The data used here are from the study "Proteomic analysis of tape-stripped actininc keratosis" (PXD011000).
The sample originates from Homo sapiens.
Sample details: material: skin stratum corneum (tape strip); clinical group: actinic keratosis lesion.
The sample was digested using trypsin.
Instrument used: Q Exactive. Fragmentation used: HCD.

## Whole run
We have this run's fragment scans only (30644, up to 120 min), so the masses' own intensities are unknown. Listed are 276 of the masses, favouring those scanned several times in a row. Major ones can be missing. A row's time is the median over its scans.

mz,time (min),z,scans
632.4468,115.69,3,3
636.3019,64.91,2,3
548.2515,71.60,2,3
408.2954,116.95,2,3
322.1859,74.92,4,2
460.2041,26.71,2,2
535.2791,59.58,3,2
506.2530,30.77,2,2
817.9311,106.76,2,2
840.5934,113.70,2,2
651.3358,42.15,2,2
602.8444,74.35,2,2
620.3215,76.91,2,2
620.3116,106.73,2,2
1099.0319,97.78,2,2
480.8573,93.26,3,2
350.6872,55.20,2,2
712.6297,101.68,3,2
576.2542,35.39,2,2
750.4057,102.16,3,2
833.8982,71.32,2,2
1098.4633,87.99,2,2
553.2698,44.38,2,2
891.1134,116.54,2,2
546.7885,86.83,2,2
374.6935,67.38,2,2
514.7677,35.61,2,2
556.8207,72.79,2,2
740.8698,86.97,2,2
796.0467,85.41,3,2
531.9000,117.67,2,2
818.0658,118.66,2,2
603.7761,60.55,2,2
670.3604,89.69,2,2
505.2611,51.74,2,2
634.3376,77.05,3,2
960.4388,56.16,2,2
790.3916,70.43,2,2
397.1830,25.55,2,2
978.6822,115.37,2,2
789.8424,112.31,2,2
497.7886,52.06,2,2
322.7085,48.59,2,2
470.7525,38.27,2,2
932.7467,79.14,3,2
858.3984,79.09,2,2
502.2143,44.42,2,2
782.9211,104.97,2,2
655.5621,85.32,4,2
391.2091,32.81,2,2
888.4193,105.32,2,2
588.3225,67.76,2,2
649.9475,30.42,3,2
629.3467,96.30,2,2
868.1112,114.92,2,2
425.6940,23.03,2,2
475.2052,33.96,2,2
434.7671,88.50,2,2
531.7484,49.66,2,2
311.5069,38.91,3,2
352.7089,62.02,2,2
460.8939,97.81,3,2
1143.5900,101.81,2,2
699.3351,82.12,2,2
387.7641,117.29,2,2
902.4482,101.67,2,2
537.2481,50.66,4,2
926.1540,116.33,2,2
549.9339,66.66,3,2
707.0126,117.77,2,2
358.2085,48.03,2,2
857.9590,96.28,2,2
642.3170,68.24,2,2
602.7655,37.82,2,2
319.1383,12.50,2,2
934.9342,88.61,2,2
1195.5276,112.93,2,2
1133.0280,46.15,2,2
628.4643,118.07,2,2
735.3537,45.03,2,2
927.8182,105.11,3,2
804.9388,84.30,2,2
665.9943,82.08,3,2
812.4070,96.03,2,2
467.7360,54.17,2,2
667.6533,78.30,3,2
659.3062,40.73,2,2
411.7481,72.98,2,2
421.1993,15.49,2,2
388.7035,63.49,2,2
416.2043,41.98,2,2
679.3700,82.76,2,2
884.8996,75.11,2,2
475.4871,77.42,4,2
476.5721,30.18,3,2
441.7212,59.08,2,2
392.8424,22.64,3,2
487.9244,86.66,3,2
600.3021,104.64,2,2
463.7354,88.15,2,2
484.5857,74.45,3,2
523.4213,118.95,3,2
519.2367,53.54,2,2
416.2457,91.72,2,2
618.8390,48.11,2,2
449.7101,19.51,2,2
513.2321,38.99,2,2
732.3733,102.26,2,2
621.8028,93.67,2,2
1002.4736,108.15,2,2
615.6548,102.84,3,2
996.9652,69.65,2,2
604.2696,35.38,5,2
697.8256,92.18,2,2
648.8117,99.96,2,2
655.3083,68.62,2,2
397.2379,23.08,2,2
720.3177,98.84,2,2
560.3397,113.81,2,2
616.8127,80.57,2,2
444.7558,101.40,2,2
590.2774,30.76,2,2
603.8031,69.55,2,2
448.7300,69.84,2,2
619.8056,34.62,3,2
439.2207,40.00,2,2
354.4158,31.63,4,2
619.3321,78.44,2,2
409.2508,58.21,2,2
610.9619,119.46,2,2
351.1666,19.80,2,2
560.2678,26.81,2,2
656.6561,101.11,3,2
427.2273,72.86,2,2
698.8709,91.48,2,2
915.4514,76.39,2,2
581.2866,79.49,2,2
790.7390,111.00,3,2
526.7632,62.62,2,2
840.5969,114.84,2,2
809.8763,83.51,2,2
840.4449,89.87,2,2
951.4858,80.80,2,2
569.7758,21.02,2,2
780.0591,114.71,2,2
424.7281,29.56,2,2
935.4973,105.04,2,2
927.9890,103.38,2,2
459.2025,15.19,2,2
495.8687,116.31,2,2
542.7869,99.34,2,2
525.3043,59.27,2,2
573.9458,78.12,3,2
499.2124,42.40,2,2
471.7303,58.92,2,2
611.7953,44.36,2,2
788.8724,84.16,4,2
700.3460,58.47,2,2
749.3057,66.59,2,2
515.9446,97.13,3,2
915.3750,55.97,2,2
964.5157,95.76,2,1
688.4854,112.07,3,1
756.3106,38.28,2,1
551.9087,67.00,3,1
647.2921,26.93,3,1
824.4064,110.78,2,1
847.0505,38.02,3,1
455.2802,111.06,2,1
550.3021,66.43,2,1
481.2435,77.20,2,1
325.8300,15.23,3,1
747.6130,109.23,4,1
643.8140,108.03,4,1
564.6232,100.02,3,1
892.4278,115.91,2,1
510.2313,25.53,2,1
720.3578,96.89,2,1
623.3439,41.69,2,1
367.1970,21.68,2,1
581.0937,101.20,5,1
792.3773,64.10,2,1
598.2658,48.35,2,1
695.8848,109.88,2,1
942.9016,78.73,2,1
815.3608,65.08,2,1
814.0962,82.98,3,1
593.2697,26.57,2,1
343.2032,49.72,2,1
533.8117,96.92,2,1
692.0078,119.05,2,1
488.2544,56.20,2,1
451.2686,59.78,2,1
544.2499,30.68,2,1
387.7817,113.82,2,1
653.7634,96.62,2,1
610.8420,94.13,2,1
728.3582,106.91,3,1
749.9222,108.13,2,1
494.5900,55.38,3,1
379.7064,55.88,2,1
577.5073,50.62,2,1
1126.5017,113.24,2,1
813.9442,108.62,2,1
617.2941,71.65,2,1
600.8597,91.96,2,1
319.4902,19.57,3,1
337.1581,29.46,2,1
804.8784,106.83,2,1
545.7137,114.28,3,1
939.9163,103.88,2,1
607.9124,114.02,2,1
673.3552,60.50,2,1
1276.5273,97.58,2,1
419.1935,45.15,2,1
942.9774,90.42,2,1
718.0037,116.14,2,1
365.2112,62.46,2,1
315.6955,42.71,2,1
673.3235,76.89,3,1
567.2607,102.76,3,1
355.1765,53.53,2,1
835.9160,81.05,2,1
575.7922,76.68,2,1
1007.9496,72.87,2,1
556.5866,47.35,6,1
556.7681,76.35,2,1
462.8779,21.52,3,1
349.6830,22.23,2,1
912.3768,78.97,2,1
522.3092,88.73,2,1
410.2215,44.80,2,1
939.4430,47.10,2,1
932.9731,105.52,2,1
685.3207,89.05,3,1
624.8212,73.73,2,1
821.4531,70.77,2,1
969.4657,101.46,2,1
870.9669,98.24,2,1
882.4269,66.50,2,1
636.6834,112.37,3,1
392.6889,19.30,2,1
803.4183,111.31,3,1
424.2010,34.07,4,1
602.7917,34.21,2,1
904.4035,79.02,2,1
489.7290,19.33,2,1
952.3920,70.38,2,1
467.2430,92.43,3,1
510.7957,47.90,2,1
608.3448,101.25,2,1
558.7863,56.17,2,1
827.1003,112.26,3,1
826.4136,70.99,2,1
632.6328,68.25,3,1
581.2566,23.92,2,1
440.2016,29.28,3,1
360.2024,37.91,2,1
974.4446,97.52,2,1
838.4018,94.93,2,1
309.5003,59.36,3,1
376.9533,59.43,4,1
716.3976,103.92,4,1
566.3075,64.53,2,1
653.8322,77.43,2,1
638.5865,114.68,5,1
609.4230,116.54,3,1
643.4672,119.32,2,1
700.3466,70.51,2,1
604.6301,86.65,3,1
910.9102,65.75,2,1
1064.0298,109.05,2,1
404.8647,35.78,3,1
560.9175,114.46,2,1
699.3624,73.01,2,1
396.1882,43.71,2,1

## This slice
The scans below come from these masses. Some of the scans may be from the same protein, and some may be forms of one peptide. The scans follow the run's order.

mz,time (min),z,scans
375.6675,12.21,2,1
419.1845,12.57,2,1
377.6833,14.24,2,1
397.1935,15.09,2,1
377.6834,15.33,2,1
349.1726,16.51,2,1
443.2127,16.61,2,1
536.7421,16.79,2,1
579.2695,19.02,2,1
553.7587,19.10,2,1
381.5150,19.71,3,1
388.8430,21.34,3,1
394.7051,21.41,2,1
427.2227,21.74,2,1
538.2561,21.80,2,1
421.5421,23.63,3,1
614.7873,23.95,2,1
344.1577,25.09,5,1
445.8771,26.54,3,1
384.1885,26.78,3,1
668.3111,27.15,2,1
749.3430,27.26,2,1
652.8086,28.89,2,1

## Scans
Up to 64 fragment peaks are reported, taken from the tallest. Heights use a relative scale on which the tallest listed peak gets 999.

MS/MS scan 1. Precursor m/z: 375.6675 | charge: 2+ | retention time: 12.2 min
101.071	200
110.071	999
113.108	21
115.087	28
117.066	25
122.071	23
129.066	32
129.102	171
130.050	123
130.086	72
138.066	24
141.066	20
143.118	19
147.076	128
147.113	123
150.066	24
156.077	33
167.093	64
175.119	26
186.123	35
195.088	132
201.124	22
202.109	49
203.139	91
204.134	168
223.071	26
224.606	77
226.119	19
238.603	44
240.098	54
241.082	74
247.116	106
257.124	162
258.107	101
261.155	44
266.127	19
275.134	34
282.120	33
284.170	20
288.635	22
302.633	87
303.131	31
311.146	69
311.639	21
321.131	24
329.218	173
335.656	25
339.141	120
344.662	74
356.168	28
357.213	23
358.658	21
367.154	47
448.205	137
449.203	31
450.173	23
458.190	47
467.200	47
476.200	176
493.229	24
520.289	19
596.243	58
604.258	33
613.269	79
Labelled peaks: y1 = 147.076, y2 = 275.134, y6 = 613.269, b2 = 195.088, b3 = 282.120, b4 = 339.141, b5 = 476.200, b5++ = 238.603, b6 = 604.258, b6++ = 302.633, y1-H2O = 129.066, y1-NH3 = 130.050, y2-H2O = 257.124, y2-NH3 = 258.107, y6-NH3 = 596.243, b4-H2O = 321.131, b5-H2O = 458.190, a2 = 167.093, a4 = 311.146, a5 = 448.205, precursor-NH3++ = 367.154, internal HQ = 266.127, Q immonium = 101.071, H immonium = 110.071
Call: HGSGHQQ
ID confidence: high
Protein: Filaggrin (FLG, P20930)

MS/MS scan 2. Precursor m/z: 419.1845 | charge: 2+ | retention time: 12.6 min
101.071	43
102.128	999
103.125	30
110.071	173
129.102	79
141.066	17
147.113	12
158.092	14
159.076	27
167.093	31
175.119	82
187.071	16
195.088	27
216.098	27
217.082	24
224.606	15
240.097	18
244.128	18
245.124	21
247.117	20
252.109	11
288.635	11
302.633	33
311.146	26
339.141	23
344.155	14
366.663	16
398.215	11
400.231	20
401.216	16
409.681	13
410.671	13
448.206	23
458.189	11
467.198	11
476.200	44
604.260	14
Compared with scan 1, this peptide measures about 87.03 Da heavier. The peaks in common include that scan's b2, b4, b5, b6 and b6++.
Labelled peaks: b2 = 195.088, b4 = 339.141, b5 = 476.200, b6 = 604.260, b6++ = 302.633, b7++ = 366.663, y2-H2O = 216.098, y2-NH3 = 217.082, y3-H2O = 344.155, b5-H2O = 458.189, a2 = 167.093, a4 = 311.146, a5 = 448.206, precursor-NH3++ = 410.671, Q immonium = 101.071, H immonium = 110.071
Call: HGSGHQQS
ID confidence: medium
Protein: Filaggrin (FLG, P20930), if the peptide is right

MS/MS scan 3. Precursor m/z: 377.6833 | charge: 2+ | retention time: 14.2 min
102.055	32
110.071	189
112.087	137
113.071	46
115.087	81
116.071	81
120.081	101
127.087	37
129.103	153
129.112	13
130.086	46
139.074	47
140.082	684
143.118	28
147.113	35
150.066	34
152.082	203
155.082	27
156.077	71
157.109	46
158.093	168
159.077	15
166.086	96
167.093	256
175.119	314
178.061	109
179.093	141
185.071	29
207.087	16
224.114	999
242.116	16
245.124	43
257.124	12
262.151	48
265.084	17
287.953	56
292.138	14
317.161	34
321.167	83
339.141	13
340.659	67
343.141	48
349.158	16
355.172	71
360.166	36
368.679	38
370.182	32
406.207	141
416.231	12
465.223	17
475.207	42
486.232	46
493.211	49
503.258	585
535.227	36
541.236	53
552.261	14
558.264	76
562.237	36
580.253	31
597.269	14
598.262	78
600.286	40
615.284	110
Labelled peaks: y1 = 175.119, y2 = 262.151, y4 = 406.207, y5 = 503.258, b3 = 349.158, b5 = 493.211, b6 = 580.253, y1-H2O = 157.109, y1-NH3 = 158.093, y2-NH3 = 245.124, y5-NH3 = 486.232, b5-H2O = 475.207, b6-H2O = 562.237, a2 = 224.114, a3 = 321.167, a5 = 465.223, precursor-H2O++ = 368.679, internal PG-CO = 127.087, internal PG = 155.082, internal PGS = 242.116, internal HPG = 292.138, H immonium = 110.071, R-NH3 immonium = 112.087, R immonium = 129.112
Call: (+57.02)-GHPGSSR
ID confidence: very low
Alternatives: GH(+57.02)PGSSR (very low)
Too few site-determining ions to place the modification firmly.
Protein: Filaggrin (FLG, P20930), if the peptide is right

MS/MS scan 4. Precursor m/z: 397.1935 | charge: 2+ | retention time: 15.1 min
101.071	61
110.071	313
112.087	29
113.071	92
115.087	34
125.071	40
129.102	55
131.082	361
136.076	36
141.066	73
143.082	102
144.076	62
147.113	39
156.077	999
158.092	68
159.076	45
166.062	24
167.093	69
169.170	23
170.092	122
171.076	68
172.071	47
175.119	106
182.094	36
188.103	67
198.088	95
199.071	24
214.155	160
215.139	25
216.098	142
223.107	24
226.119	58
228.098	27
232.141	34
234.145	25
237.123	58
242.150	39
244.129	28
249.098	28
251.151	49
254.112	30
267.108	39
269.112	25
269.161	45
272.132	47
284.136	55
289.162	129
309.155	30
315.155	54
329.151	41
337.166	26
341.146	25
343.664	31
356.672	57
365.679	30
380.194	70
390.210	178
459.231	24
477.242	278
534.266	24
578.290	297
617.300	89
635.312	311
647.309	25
Labelled peaks: y1 = 175.119, y2 = 232.141, y3 = 289.162, y4 = 390.210, y5 = 477.242, y6 = 578.290, y7 = 635.312, b1 = 159.076, b2 = 216.098, y1-NH3 = 158.092, y3-NH3 = 272.132, y5-H2O = 459.231, y7-H2O = 617.300, y7-H2O++ = 309.155, b2-H2O = 198.088, a1 = 131.082, a2 = 188.103, R-NH3 immonium = 112.087
Call: (+57.02)-TGTSTGGR
ID confidence: fairly high
Protein: Filaggrin (FLG, P20930)

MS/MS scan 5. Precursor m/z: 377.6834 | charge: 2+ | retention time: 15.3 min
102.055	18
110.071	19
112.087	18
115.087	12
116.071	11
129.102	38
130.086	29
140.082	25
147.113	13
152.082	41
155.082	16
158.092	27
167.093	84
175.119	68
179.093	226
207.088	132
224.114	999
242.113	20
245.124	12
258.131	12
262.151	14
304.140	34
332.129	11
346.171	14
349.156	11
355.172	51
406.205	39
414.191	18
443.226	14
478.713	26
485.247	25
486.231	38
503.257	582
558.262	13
Labelled peaks: y1 = 175.119, y2 = 262.151, y4 = 406.205, y5 = 503.257, y1-NH3 = 158.092, y2-NH3 = 245.124, y5-H2O = 485.247, y5-NH3 = 486.231, a2 = 224.114, internal PG = 155.082, internal PGS = 242.113, H immonium = 110.071, R-NH3 immonium = 112.087
Call: (+57.02)-GHPGSSR
ID confidence: medium
Alternatives: GH(+57.02)PGSSR (very low)
Too few site-determining ions to place the modification firmly.
Protein: Filaggrin (FLG, P20930), if the peptide is right

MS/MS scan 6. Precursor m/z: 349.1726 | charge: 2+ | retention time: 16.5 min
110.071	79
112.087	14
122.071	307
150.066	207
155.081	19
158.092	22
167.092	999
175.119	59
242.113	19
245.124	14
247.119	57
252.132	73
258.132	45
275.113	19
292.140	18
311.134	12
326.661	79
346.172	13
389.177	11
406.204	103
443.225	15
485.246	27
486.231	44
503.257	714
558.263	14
Labelled peaks: y1 = 175.119, y4 = 406.204, y5 = 503.257, y5++ = 252.132, b3 = 292.140, y1-NH3 = 158.092, y2-NH3 = 245.124, y4-NH3 = 389.177, y5-H2O = 485.246, y5-NH3 = 486.231, a2 = 167.092, internal PG = 155.081, internal PGS = 242.113, H immonium = 110.071, R-NH3 immonium = 112.087
Call: GHPGSSR
ID confidence: fairly high
Protein: Filaggrin (FLG, P20930)

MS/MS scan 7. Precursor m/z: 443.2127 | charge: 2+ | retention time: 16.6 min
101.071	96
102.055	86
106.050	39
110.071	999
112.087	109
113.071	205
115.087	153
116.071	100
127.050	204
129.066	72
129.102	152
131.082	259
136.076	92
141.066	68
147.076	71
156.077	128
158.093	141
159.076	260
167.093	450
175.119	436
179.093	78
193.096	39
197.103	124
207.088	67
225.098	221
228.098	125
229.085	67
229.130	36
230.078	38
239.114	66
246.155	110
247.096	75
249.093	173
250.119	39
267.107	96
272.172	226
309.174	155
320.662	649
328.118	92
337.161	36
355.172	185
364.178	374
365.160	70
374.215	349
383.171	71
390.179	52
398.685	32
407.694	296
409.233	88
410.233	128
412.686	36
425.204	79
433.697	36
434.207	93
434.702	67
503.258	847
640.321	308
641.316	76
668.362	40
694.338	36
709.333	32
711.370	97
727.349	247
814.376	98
Labelled peaks: y1 = 175.119, y2 = 246.155, y3 = 374.215, y4 = 503.258, y5 = 640.321, y5++ = 320.662, y6 = 727.349, y6++ = 364.178, y7 = 814.376, y7++ = 407.694, b2 = 159.076, b4 = 383.171, y1-NH3 = 158.093, y2-NH3 = 229.130, y6-H2O = 709.333, y6-H2O++ = 355.172, y7-H2O++ = 398.685, b2-H2O = 141.066, b3-H2O = 228.098, b4-H2O = 365.160, a2 = 131.082, precursor-H2O++ = 434.207, precursor-NH3++ = 434.702, internal SH-CO = 197.103, internal SH-H2O = 207.088, internal SH = 225.098, internal HE-CO = 239.114, internal HE = 267.107, Q immonium = 101.071, E immonium = 102.055, H immonium = 110.071, R-NH3 immonium = 112.087
Call: ASSHEQAR
ID confidence: high
Protein: Filaggrin (FLG, P20930)

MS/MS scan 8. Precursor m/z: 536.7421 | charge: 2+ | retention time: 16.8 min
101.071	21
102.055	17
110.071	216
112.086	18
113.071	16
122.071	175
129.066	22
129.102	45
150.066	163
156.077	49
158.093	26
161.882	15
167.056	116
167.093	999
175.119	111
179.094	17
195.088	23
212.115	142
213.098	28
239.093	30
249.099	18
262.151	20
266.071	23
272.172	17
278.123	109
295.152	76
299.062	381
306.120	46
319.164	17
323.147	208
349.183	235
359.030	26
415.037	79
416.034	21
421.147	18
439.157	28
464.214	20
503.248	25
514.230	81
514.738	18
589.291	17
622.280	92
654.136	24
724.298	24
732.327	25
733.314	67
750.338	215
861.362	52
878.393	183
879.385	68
Labelled peaks: y1 = 175.119, y2 = 262.151, y3 = 349.183, y4 = 464.214, y6 = 622.280, y7 = 750.338, y8 = 878.393, b2 = 323.147, b6 = 724.298, y1-NH3 = 158.093, y7-H2O = 732.327, y7-NH3 = 733.314, b2-NH3 = 306.120, a1 = 167.093, a2 = 295.152, Q immonium = 101.071, H immonium = 110.071, R-NH3 immonium = 112.086
Call: H(+57.02)QQSADSSR
ID confidence: low
Alternatives: (+57.02)-HQQSADSSR (very low)
Too few site-determining ions to place the modification firmly.
Protein: Filaggrin (FLG, P20930)

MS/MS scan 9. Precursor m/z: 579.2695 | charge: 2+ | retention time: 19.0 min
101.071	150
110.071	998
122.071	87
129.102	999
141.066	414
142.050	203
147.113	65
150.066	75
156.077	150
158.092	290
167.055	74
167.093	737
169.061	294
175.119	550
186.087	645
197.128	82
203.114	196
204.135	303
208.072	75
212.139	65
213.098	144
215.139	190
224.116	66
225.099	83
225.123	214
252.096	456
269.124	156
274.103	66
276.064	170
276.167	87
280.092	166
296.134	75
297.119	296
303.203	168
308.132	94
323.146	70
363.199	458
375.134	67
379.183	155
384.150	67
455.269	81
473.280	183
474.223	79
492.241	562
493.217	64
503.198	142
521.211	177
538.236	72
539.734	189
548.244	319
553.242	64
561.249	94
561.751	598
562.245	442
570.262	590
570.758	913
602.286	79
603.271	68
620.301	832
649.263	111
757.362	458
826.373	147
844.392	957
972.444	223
Labelled peaks: y1 = 175.119, y2 = 276.167, y3 = 363.199, y4 = 492.241, y5 = 620.301, y6 = 757.362, y6++ = 379.183, y7 = 844.392, y8 = 972.444, b1 = 186.087, b4 = 538.236, y5-H2O = 602.286, y5-NH3 = 603.271, y7-H2O = 826.373, b2-H2O = 296.134, b2-NH3 = 297.119, b3-NH3 = 384.150, b4-NH3 = 521.211, b5-NH3 = 649.263, a1 = 158.092, precursor-H2O++ = 570.262, precursor-NH3++ = 570.758, internal SH = 225.099, Q immonium = 101.071, H immonium = 110.071
Call: (+57.02)-QQSHQESTR
ID confidence: medium
Protein: Filaggrin (FLG, P20930), if the peptide is right

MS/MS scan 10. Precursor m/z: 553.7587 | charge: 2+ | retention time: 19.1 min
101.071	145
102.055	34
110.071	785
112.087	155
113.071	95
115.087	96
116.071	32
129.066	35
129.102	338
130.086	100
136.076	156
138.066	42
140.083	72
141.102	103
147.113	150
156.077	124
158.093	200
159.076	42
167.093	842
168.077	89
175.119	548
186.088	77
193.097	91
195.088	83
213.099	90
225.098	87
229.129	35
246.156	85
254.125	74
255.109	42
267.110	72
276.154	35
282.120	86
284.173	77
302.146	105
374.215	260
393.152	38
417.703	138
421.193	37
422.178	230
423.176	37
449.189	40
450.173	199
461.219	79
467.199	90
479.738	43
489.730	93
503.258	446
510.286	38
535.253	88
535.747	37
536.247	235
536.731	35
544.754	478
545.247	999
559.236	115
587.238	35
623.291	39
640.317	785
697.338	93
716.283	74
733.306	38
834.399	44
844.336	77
Labelled peaks: y1 = 175.119, y2 = 246.156, y3 = 374.215, y4 = 503.258, y5 = 640.317, y6 = 834.399, y6++ = 417.703, y7++ = 461.219, y8++ = 489.730, b2 = 186.088, b4 = 467.199, b6 = 733.306, y2-NH3 = 229.129, y5-NH3 = 623.291, b2-H2O = 168.077, b3-H2O = 255.109, b4-H2O = 449.189, b4-NH3 = 450.173, b4-H2O++ = 225.098, b5-NH3 = 587.238, b6-NH3 = 716.283, b7-NH3 = 844.336, b7-H2O++ = 422.178, a1 = 101.071, a2 = 158.093, precursor-H2O++ = 544.754, precursor-NH3++ = 545.247, internal SH(+57.02)-CO = 254.125, internal HE = 267.110, internal SH(+57.02) = 282.120, E immonium = 102.055, H immonium = 110.071, R-NH3 immonium = 112.087
Call: QGSH(+57.02)HEQAR
ID confidence: fairly high
Protein: Filaggrin (FLG, P20930)

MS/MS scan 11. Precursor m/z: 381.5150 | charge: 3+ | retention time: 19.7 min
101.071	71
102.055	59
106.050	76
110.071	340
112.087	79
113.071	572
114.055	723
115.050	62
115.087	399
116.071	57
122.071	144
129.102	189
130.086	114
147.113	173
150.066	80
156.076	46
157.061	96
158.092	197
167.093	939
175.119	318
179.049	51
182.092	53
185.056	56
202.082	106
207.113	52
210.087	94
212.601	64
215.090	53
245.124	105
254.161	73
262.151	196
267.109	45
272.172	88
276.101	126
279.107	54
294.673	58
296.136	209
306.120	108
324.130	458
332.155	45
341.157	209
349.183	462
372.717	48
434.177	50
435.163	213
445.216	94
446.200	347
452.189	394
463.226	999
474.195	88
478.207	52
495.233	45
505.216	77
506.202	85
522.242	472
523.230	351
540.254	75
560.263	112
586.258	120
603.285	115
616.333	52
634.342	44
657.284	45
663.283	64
Labelled peaks: y1 = 175.119, y2 = 262.151, y3 = 349.183, b2 = 324.130, b3 = 452.189, b4 = 523.230, y1-NH3 = 158.092, y2-NH3 = 245.124, y3-NH3 = 332.155, y4-H2O = 446.200, y5-NH3 = 603.285, b2-H2O = 306.120, b3-H2O = 434.177, b3-NH3 = 435.163, b4-H2O = 505.216, b4-NH3 = 506.202, a1 = 167.093, a2 = 296.136, a4 = 495.233, Q immonium = 101.071, E immonium = 102.055, H immonium = 110.071, R-NH3 immonium = 112.087
Call: (+57.02)-HEQARDSSR
ID confidence: medium
Protein: Filaggrin (FLG, P20930), if the peptide is right

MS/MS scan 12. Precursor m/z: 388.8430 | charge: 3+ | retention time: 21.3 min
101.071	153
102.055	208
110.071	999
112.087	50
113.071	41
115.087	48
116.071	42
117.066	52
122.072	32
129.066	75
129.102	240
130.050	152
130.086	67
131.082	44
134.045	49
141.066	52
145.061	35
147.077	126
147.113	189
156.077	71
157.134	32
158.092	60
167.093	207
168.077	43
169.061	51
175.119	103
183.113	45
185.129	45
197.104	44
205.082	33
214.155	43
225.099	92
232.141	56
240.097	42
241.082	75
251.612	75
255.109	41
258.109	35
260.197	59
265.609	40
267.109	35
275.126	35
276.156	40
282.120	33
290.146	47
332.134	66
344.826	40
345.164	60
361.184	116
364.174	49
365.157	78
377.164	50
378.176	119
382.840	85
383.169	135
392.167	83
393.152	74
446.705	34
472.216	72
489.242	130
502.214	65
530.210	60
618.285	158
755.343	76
Labelled peaks: y1 = 134.045, y2 = 290.146, y3 = 361.184, y4 = 489.242, y5 = 618.285, y6 = 755.343, y6++ = 378.176, y7++ = 446.705, y4-NH3 = 472.216, b2-H2O = 168.077, b2-NH3 = 169.061, b3-H2O = 255.109, b4-H2O = 392.167, b4-NH3 = 393.152, b5-NH3 = 530.210, b5-NH3++ = 265.609, a1 = 101.071, a2 = 158.092, precursor-H2O+++ = 382.840, precursor-NH3+++ = 383.169, internal GS-CO = 117.066, internal GS = 145.061, internal SH-CO = 197.104, internal SH = 225.099, internal EQ-H2O = 240.097, internal EQ = 258.109, internal HE = 267.109, internal HH = 275.126, internal GSH = 282.120, E immonium = 102.055, H immonium = 110.071, R-NH3 immonium = 112.087
Call: QGSHHEQARD
ID confidence: high
Protein: Filaggrin (FLG, P20930)

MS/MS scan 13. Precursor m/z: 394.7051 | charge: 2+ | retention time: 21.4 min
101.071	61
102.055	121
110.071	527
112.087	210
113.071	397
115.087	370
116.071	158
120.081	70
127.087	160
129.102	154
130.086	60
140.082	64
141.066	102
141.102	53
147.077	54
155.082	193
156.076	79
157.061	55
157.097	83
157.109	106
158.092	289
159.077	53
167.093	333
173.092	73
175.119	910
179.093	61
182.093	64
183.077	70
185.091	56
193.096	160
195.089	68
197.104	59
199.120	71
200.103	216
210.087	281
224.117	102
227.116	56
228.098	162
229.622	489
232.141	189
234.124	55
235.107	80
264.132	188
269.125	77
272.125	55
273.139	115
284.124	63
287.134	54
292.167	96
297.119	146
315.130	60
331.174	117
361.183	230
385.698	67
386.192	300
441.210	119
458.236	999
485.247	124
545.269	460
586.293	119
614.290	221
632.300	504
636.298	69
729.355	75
Labelled peaks: y1 = 175.119, y3 = 361.183, y4 = 458.236, y4++ = 229.622, y5 = 545.269, y5++ = 273.139, y6 = 632.300, b3 = 331.174, b5 = 485.247, b6 = 614.290, y1-H2O = 157.109, y1-NH3 = 158.092, y2-NH3 = 287.134, y4-NH3 = 441.210, y5-H2O++ = 264.132, b2-NH3 = 227.116, b5-H2O++ = 234.124, a6 = 586.293, precursor-H2O++ = 385.698, precursor-NH3++ = 386.192, internal PG-CO = 127.087, internal PG = 155.082, internal SP-CO = 157.097, internal SP = 185.091, internal SSP = 272.125, internal PGE = 284.124, E immonium = 102.055, R-NH3 immonium = 112.087
Call: RSSPGER
ID confidence: high
Protein: Filaggrin (FLG, P20930) (or a close relative)

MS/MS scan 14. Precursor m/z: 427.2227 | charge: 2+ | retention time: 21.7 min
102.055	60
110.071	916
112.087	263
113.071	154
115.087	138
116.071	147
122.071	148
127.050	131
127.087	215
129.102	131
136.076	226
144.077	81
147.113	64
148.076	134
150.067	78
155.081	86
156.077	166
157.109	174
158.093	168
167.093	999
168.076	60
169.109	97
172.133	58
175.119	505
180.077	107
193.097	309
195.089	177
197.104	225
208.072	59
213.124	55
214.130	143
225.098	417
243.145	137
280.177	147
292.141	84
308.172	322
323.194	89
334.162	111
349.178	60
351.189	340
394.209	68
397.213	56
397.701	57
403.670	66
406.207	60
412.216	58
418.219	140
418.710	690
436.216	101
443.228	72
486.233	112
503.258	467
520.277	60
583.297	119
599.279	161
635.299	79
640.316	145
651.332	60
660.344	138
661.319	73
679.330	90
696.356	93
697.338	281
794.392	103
Compared with scan 6, the neutral mass is about 156.10 Da heavier. Shared peaks include that scan's y1, y4 and y5.
Labelled peaks: y1 = 175.119, y4 = 406.207, y5 = 503.258, y6 = 640.316, y7 = 697.338, b2 = 214.130, b3 = 351.189, b7 = 679.330, y1-H2O = 157.109, y1-NH3 = 158.093, y5-NH3 = 486.233, b2-NH3 = 197.104, b3-NH3 = 334.162, b7-H2O = 661.319, a3 = 323.194, a7 = 651.332, precursor-H2O++ = 418.219, precursor-NH3++ = 418.710, internal PG-CO = 127.087, internal PG = 155.081, internal GH-CO = 167.093, internal GH = 195.089, internal GHP = 292.141, H immonium = 110.071, R-NH3 immonium = 112.087
Call: RGHPGSSR
ID confidence: high
Protein: Filaggrin (FLG, P20930)

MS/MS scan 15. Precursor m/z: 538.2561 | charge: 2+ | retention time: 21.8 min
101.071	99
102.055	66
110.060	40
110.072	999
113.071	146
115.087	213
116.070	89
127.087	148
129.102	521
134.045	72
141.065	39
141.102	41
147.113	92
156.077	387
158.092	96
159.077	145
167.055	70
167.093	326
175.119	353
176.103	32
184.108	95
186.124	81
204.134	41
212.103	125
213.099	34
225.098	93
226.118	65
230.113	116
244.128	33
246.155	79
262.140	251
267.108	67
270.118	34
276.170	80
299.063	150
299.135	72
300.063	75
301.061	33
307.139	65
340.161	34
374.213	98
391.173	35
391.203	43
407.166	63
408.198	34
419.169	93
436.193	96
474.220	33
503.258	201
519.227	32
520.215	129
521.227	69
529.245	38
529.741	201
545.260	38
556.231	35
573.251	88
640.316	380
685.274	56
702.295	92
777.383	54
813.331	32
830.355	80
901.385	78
Against scan 10, the neutral mass is about 31.01 Da lighter. Recurring here: that scan's y1, y2, y3, y4 and y5. Moved by the same mass: that scan's b4 to 436.193, b6 to 702.295.
Labelled peaks: y1 = 175.119, y2 = 246.155, y3 = 374.213, y4 = 503.258, y5 = 640.316, y6 = 777.383, b2 = 212.103, b3 = 299.135, b4 = 436.193, b5 = 573.251, b6 = 702.295, b7 = 830.355, b8 = 901.385, y1-NH3 = 158.092, b4-NH3 = 419.169, b5-NH3 = 556.231, b6-NH3 = 685.274, b7-NH3 = 813.331, b7-NH3++ = 407.166, a1 = 127.087, a2 = 184.108, a4 = 408.198, a5 = 545.260, precursor-H2O++ = 529.245, precursor-NH3++ = 529.741, internal SH = 225.098, internal HE = 267.108, Q immonium = 101.071, E immonium = 102.055, H immonium = 110.072
Call: (+26.02)-QGSHHEQAR
ID confidence: fairly high
Protein: Filaggrin (FLG, P20930)

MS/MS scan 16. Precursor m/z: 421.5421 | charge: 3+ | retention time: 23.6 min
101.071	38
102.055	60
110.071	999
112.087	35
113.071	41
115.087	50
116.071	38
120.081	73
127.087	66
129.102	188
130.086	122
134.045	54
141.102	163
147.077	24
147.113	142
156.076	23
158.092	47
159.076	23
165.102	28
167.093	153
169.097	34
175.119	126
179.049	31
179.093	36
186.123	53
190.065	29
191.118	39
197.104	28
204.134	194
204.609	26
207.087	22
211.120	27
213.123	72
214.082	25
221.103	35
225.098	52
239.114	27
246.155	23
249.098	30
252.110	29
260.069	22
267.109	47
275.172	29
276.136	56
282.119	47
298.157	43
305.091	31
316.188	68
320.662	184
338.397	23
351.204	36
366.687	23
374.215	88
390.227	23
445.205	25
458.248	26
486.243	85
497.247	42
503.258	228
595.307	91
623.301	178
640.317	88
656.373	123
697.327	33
Compared with scan 10, this peptide measures about 156.10 Da heavier. Recurring here: scan 10's y1, y2, y3, y4 and y5. Moved by the same mass: that scan's b4 to 623.301 (b5 here).
Labelled peaks: y1 = 175.119, y2 = 246.155, y3 = 374.215, y4 = 503.258, y5 = 640.317, y5++ = 320.662, b4 = 486.243, b5 = 623.301, b7++ = 445.205, y1-NH3 = 158.092, a4 = 458.248, a5 = 595.307, internal SH-CO = 197.104, internal SH-H2O = 207.087, internal SH = 225.098, internal HE-CO = 239.114, internal HE-H2O = 249.098, internal HE = 267.109, internal GSH = 282.119, Q immonium = 101.071, E immonium = 102.055, H immonium = 110.071, R-NH3 immonium = 112.087
Call: (+57.02)-RQGSHHEQAR
ID confidence: medium
Protein: Filaggrin (FLG, P20930), if the peptide is right

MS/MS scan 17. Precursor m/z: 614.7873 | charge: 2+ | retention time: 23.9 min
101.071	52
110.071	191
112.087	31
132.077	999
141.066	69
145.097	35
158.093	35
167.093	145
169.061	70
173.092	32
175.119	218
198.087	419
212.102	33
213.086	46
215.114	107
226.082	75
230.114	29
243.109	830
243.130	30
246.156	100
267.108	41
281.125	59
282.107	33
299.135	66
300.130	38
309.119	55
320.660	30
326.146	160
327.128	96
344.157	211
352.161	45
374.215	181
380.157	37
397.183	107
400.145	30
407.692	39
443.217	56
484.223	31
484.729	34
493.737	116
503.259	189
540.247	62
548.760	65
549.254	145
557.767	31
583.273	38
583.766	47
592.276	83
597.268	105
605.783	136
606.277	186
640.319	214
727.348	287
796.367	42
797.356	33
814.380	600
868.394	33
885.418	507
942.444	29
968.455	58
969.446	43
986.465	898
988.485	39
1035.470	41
Against scan 7, the neutral mass is about 343.15 Da heavier. The peaks in common include that scan's y2, y3, y4, y5, y5++, y6, y7 and y7++.
Labelled peaks: y1 = 175.119, y2 = 246.156, y3 = 374.215, y4 = 503.259, y5 = 640.319, y5++ = 320.660, y6 = 727.348, y7 = 814.380, y7++ = 407.692, y8 = 885.418, y9 = 986.465, y9++ = 493.737, y10++ = 557.767, b2 = 243.109, b3 = 344.157, y1-NH3 = 158.093, y7-H2O = 796.367, y7-NH3 = 797.356, y8-NH3 = 868.394, y9-H2O = 968.455, y9-NH3 = 969.446, y9-H2O++ = 484.729, y10-H2O++ = 548.760, y10-NH3++ = 549.254, b2-NH3 = 226.082, b3-H2O = 326.146, b3-NH3 = 327.128, b4-H2O = 397.183, a2 = 215.114, precursor-H2O++ = 605.783, precursor-NH3++ = 606.277, internal TA-CO = 145.097, internal TA = 173.092, internal QT-H2O = 212.102, internal QT = 230.114, internal HE = 267.108, Q immonium = 101.071, H immonium = 110.071, R-NH3 immonium = 112.087
Call: (+57.02)-GQTASSHEQAR
ID confidence: medium
Protein: Filaggrin (FLG, P20930), if the peptide is right

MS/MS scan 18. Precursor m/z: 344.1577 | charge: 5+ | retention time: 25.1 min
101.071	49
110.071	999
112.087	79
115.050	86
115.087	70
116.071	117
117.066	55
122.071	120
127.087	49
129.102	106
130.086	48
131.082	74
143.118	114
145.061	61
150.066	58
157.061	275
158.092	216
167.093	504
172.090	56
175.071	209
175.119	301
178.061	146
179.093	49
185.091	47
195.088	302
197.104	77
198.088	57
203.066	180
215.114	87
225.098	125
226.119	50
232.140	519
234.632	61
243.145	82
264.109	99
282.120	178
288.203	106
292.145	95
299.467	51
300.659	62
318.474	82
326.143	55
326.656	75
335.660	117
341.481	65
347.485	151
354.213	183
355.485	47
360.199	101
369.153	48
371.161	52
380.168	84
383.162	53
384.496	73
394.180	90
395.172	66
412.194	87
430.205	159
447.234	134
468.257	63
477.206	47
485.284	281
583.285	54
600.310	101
Labelled peaks: y1 = 175.119, y2 = 232.140, y3 = 360.199, y4 = 447.234, b2 = 145.061, b3 = 282.120, b4 = 369.153, y1-NH3 = 158.092, y2-NH3 = 215.114, y3-NH3++ = 172.090, y4-NH3 = 430.205, b3-H2O = 264.109, a2 = 117.066, Q immonium = 101.071, H immonium = 110.071, R-NH3 immonium = 112.087
Call: SGHSGSHHSH(+57.02)TTSQGR
ID confidence: very low
Alternatives: SGHSGSHH(+57.02)SHTTSQGR (very low); SGHSGSH(+57.02)HSHTTSQGR (very low)
Too few site-determining ions to place the modification firmly.
Protein: Filaggrin (FLG, P20930), if the peptide is right

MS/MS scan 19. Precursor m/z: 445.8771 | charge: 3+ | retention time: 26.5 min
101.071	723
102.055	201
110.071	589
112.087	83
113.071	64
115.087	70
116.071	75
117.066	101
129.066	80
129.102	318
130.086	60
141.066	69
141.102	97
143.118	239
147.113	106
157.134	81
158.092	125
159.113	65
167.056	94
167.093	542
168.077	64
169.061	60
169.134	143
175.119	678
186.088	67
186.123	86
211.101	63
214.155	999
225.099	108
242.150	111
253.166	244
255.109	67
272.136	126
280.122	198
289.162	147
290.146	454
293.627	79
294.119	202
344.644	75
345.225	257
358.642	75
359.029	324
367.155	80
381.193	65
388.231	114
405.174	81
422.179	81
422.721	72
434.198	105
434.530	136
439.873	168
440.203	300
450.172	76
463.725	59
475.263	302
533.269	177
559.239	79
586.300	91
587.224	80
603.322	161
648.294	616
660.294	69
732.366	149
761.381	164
Labelled peaks: y1 = 175.119, y2 = 289.162, y3 = 388.231, y4 = 475.263, y5 = 603.322, y6 = 732.366, y7++ = 463.725, b2 = 186.088, b6++ = 367.155, y2-NH3 = 272.136, y5-NH3 = 586.300, b2-H2O = 168.077, b2-NH3 = 169.061, b3-H2O = 255.109, b5-H2O++ = 293.627, b5-NH3++ = 294.119, b6-NH3++ = 358.642, b7-H2O++ = 422.179, a1 = 101.071, a2 = 158.092, precursor-H2O+++ = 439.873, precursor-NH3+++ = 440.203, E immonium = 102.055, H immonium = 110.071, R-NH3 immonium = 112.087
Call: QGSHH(+57.02)EQSVNR
ID confidence: low
Alternatives: QGSH(+57.02)HEQSVNR (very low)
Too few site-determining ions to place the modification firmly.
Protein: Filaggrin (FLG, P20930), if the peptide is right

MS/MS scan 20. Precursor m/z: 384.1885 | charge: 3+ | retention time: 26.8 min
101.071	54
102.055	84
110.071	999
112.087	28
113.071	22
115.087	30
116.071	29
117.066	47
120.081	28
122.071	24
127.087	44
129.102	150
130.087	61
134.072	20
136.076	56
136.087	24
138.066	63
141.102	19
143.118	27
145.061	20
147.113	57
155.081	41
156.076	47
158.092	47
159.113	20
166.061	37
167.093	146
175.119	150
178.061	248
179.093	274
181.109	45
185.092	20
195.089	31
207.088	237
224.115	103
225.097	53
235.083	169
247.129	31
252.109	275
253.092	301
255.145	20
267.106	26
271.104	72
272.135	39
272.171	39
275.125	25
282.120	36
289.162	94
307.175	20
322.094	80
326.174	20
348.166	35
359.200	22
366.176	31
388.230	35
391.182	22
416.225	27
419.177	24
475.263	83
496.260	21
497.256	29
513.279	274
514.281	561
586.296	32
Labelled peaks: y1 = 175.119, y2 = 289.162, y3 = 388.230, y4 = 475.263, b2 = 145.061, b3 = 282.120, b4 = 419.177, y1-NH3 = 158.092, y2-NH3 = 272.135, y5-NH3 = 586.296, a2 = 117.066, a4 = 391.182, Q immonium = 101.071, E immonium = 102.055, H immonium = 110.071, R-NH3 immonium = 112.087
Call: GSHHEQSVNR
ID confidence: medium
Protein: Filaggrin (FLG, P20930), if the peptide is right

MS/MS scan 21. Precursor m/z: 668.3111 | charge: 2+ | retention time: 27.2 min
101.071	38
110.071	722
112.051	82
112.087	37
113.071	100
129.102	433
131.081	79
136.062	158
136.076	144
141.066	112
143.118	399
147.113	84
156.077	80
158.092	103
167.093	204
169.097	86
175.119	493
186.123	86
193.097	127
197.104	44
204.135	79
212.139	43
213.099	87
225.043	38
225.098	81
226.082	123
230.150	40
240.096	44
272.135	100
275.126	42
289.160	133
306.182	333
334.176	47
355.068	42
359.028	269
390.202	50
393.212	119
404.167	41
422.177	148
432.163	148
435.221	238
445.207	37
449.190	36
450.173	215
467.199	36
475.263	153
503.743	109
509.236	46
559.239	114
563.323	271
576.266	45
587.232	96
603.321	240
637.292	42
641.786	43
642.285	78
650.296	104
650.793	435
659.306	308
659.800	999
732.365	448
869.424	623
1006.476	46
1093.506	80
Labelled peaks: none
Call: no confident match

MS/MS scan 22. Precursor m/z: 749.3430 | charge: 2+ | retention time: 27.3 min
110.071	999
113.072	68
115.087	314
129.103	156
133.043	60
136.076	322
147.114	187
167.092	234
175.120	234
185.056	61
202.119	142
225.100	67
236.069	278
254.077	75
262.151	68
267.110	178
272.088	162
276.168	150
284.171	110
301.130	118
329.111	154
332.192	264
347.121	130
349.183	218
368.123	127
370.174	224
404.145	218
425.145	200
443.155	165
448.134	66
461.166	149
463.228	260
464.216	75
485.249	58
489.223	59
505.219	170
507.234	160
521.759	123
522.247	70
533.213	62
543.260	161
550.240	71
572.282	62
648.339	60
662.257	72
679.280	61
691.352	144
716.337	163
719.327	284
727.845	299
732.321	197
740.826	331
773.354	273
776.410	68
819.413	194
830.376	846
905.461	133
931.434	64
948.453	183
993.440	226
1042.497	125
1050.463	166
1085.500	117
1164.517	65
Labelled peaks: y1 = 175.120, y2 = 262.151, y3 = 349.183, y4 = 464.216, y6 = 691.352, y7 = 819.413, y8 = 948.453, y9 = 1085.500, y9++ = 543.260, y8-NH3 = 931.434, internal EQAR = 485.249, H immonium = 110.071
Call: Q(+0.98)GSHHEQARDSSR picked at isotope +2
ID confidence: medium
Alternatives: QGSHHEQARDSSR picked at isotope +3 (very low)
The extra dalton could be deamidation or an isotope peak.
Protein: Filaggrin (FLG, P20930)

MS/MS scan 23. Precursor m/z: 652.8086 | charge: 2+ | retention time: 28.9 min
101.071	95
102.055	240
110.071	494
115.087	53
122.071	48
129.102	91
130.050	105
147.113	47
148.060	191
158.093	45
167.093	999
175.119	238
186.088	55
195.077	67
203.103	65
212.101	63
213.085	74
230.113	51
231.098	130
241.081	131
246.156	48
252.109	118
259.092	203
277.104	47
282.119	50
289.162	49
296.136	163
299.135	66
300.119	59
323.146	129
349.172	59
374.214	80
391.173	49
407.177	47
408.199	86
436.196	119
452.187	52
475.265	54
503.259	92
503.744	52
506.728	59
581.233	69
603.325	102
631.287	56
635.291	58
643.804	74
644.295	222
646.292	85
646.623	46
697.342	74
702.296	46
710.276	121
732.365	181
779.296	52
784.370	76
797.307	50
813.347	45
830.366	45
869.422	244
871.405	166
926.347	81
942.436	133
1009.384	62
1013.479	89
Labelled peaks: y1 = 175.119, y2 = 289.162, y4 = 475.265, y5 = 603.325, y6 = 732.365, y7 = 869.422, y8++ = 503.744, b2 = 212.101, b3 = 299.135, b4 = 436.196, b6 = 702.296, y1-NH3 = 158.093, b2-NH3 = 195.077, a4 = 408.199, precursor-H2O++ = 643.804, precursor-NH3++ = 644.295, internal GSH = 282.119, Q immonium = 101.071, E immonium = 102.055, H immonium = 110.071
Call: (+26.02)-QGSHHEQSVNR
ID confidence: fairly high
Protein: Filaggrin (FLG, P20930)

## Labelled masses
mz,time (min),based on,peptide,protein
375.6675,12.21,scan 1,HGSGHQQ,FLG
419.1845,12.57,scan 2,HGSGHQQS (uncertain),"FLG, if the peptide is right"
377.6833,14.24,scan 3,(+57.02)-GHPGSSR (only a guess),"FLG, if the peptide is right"
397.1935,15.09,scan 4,(+57.02)-TGTSTGGR,FLG
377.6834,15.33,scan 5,(+57.02)-GHPGSSR (uncertain),"FLG, if the peptide is right"
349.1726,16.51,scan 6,GHPGSSR,FLG
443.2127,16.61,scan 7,ASSHEQAR,FLG
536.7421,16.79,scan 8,H(+57.02)QQSADSSR (site uncertain),FLG
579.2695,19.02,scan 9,(+57.02)-QQSHQESTR (uncertain),"FLG, if the peptide is right"
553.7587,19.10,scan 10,QGSH(+57.02)HEQAR,FLG
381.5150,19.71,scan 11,(+57.02)-HEQARDSSR (uncertain),"FLG, if the peptide is right"
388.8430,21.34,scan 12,QGSHHEQARD,FLG
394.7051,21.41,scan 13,RSSPGER,FLG (or a close relative)
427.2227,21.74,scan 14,RGHPGSSR,FLG
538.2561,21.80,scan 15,(+26.02)-QGSHHEQAR,FLG
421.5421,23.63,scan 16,(+57.02)-RQGSHHEQAR (uncertain),"FLG, if the peptide is right"
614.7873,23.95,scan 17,(+57.02)-GQTASSHEQAR (uncertain),"FLG, if the peptide is right"
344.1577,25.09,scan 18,SGHSGSHHSH(+57.02)TTSQGR (only a guess),"FLG, if the peptide is right"
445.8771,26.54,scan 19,QGSHH(+57.02)EQSVNR (uncertain),"FLG, if the peptide is right"
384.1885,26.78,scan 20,GSHHEQSVNR (uncertain),"FLG, if the peptide is right"
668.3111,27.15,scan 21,not assigned,-
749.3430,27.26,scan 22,Q(+0.98)GSHHEQARDSSR picked at isotope +2 (uncertain),FLG
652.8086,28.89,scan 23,(+26.02)-QGSHHEQSVNR,FLG

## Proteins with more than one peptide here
- Scans 1, 4, 6, 7, 8, 10, 12, 13, 14, 15, 22 and 23: 11 peptides of Filaggrin (FLG, P20930). These scans cover residues 370-396, 485-505, 517-524 and 528-538 of its 4061 residues. 1 of the peptides could also come from a close relative. Scans 2, 3, 5, 9, 11, 16, 17, 18, 19 and 20 may belong here too.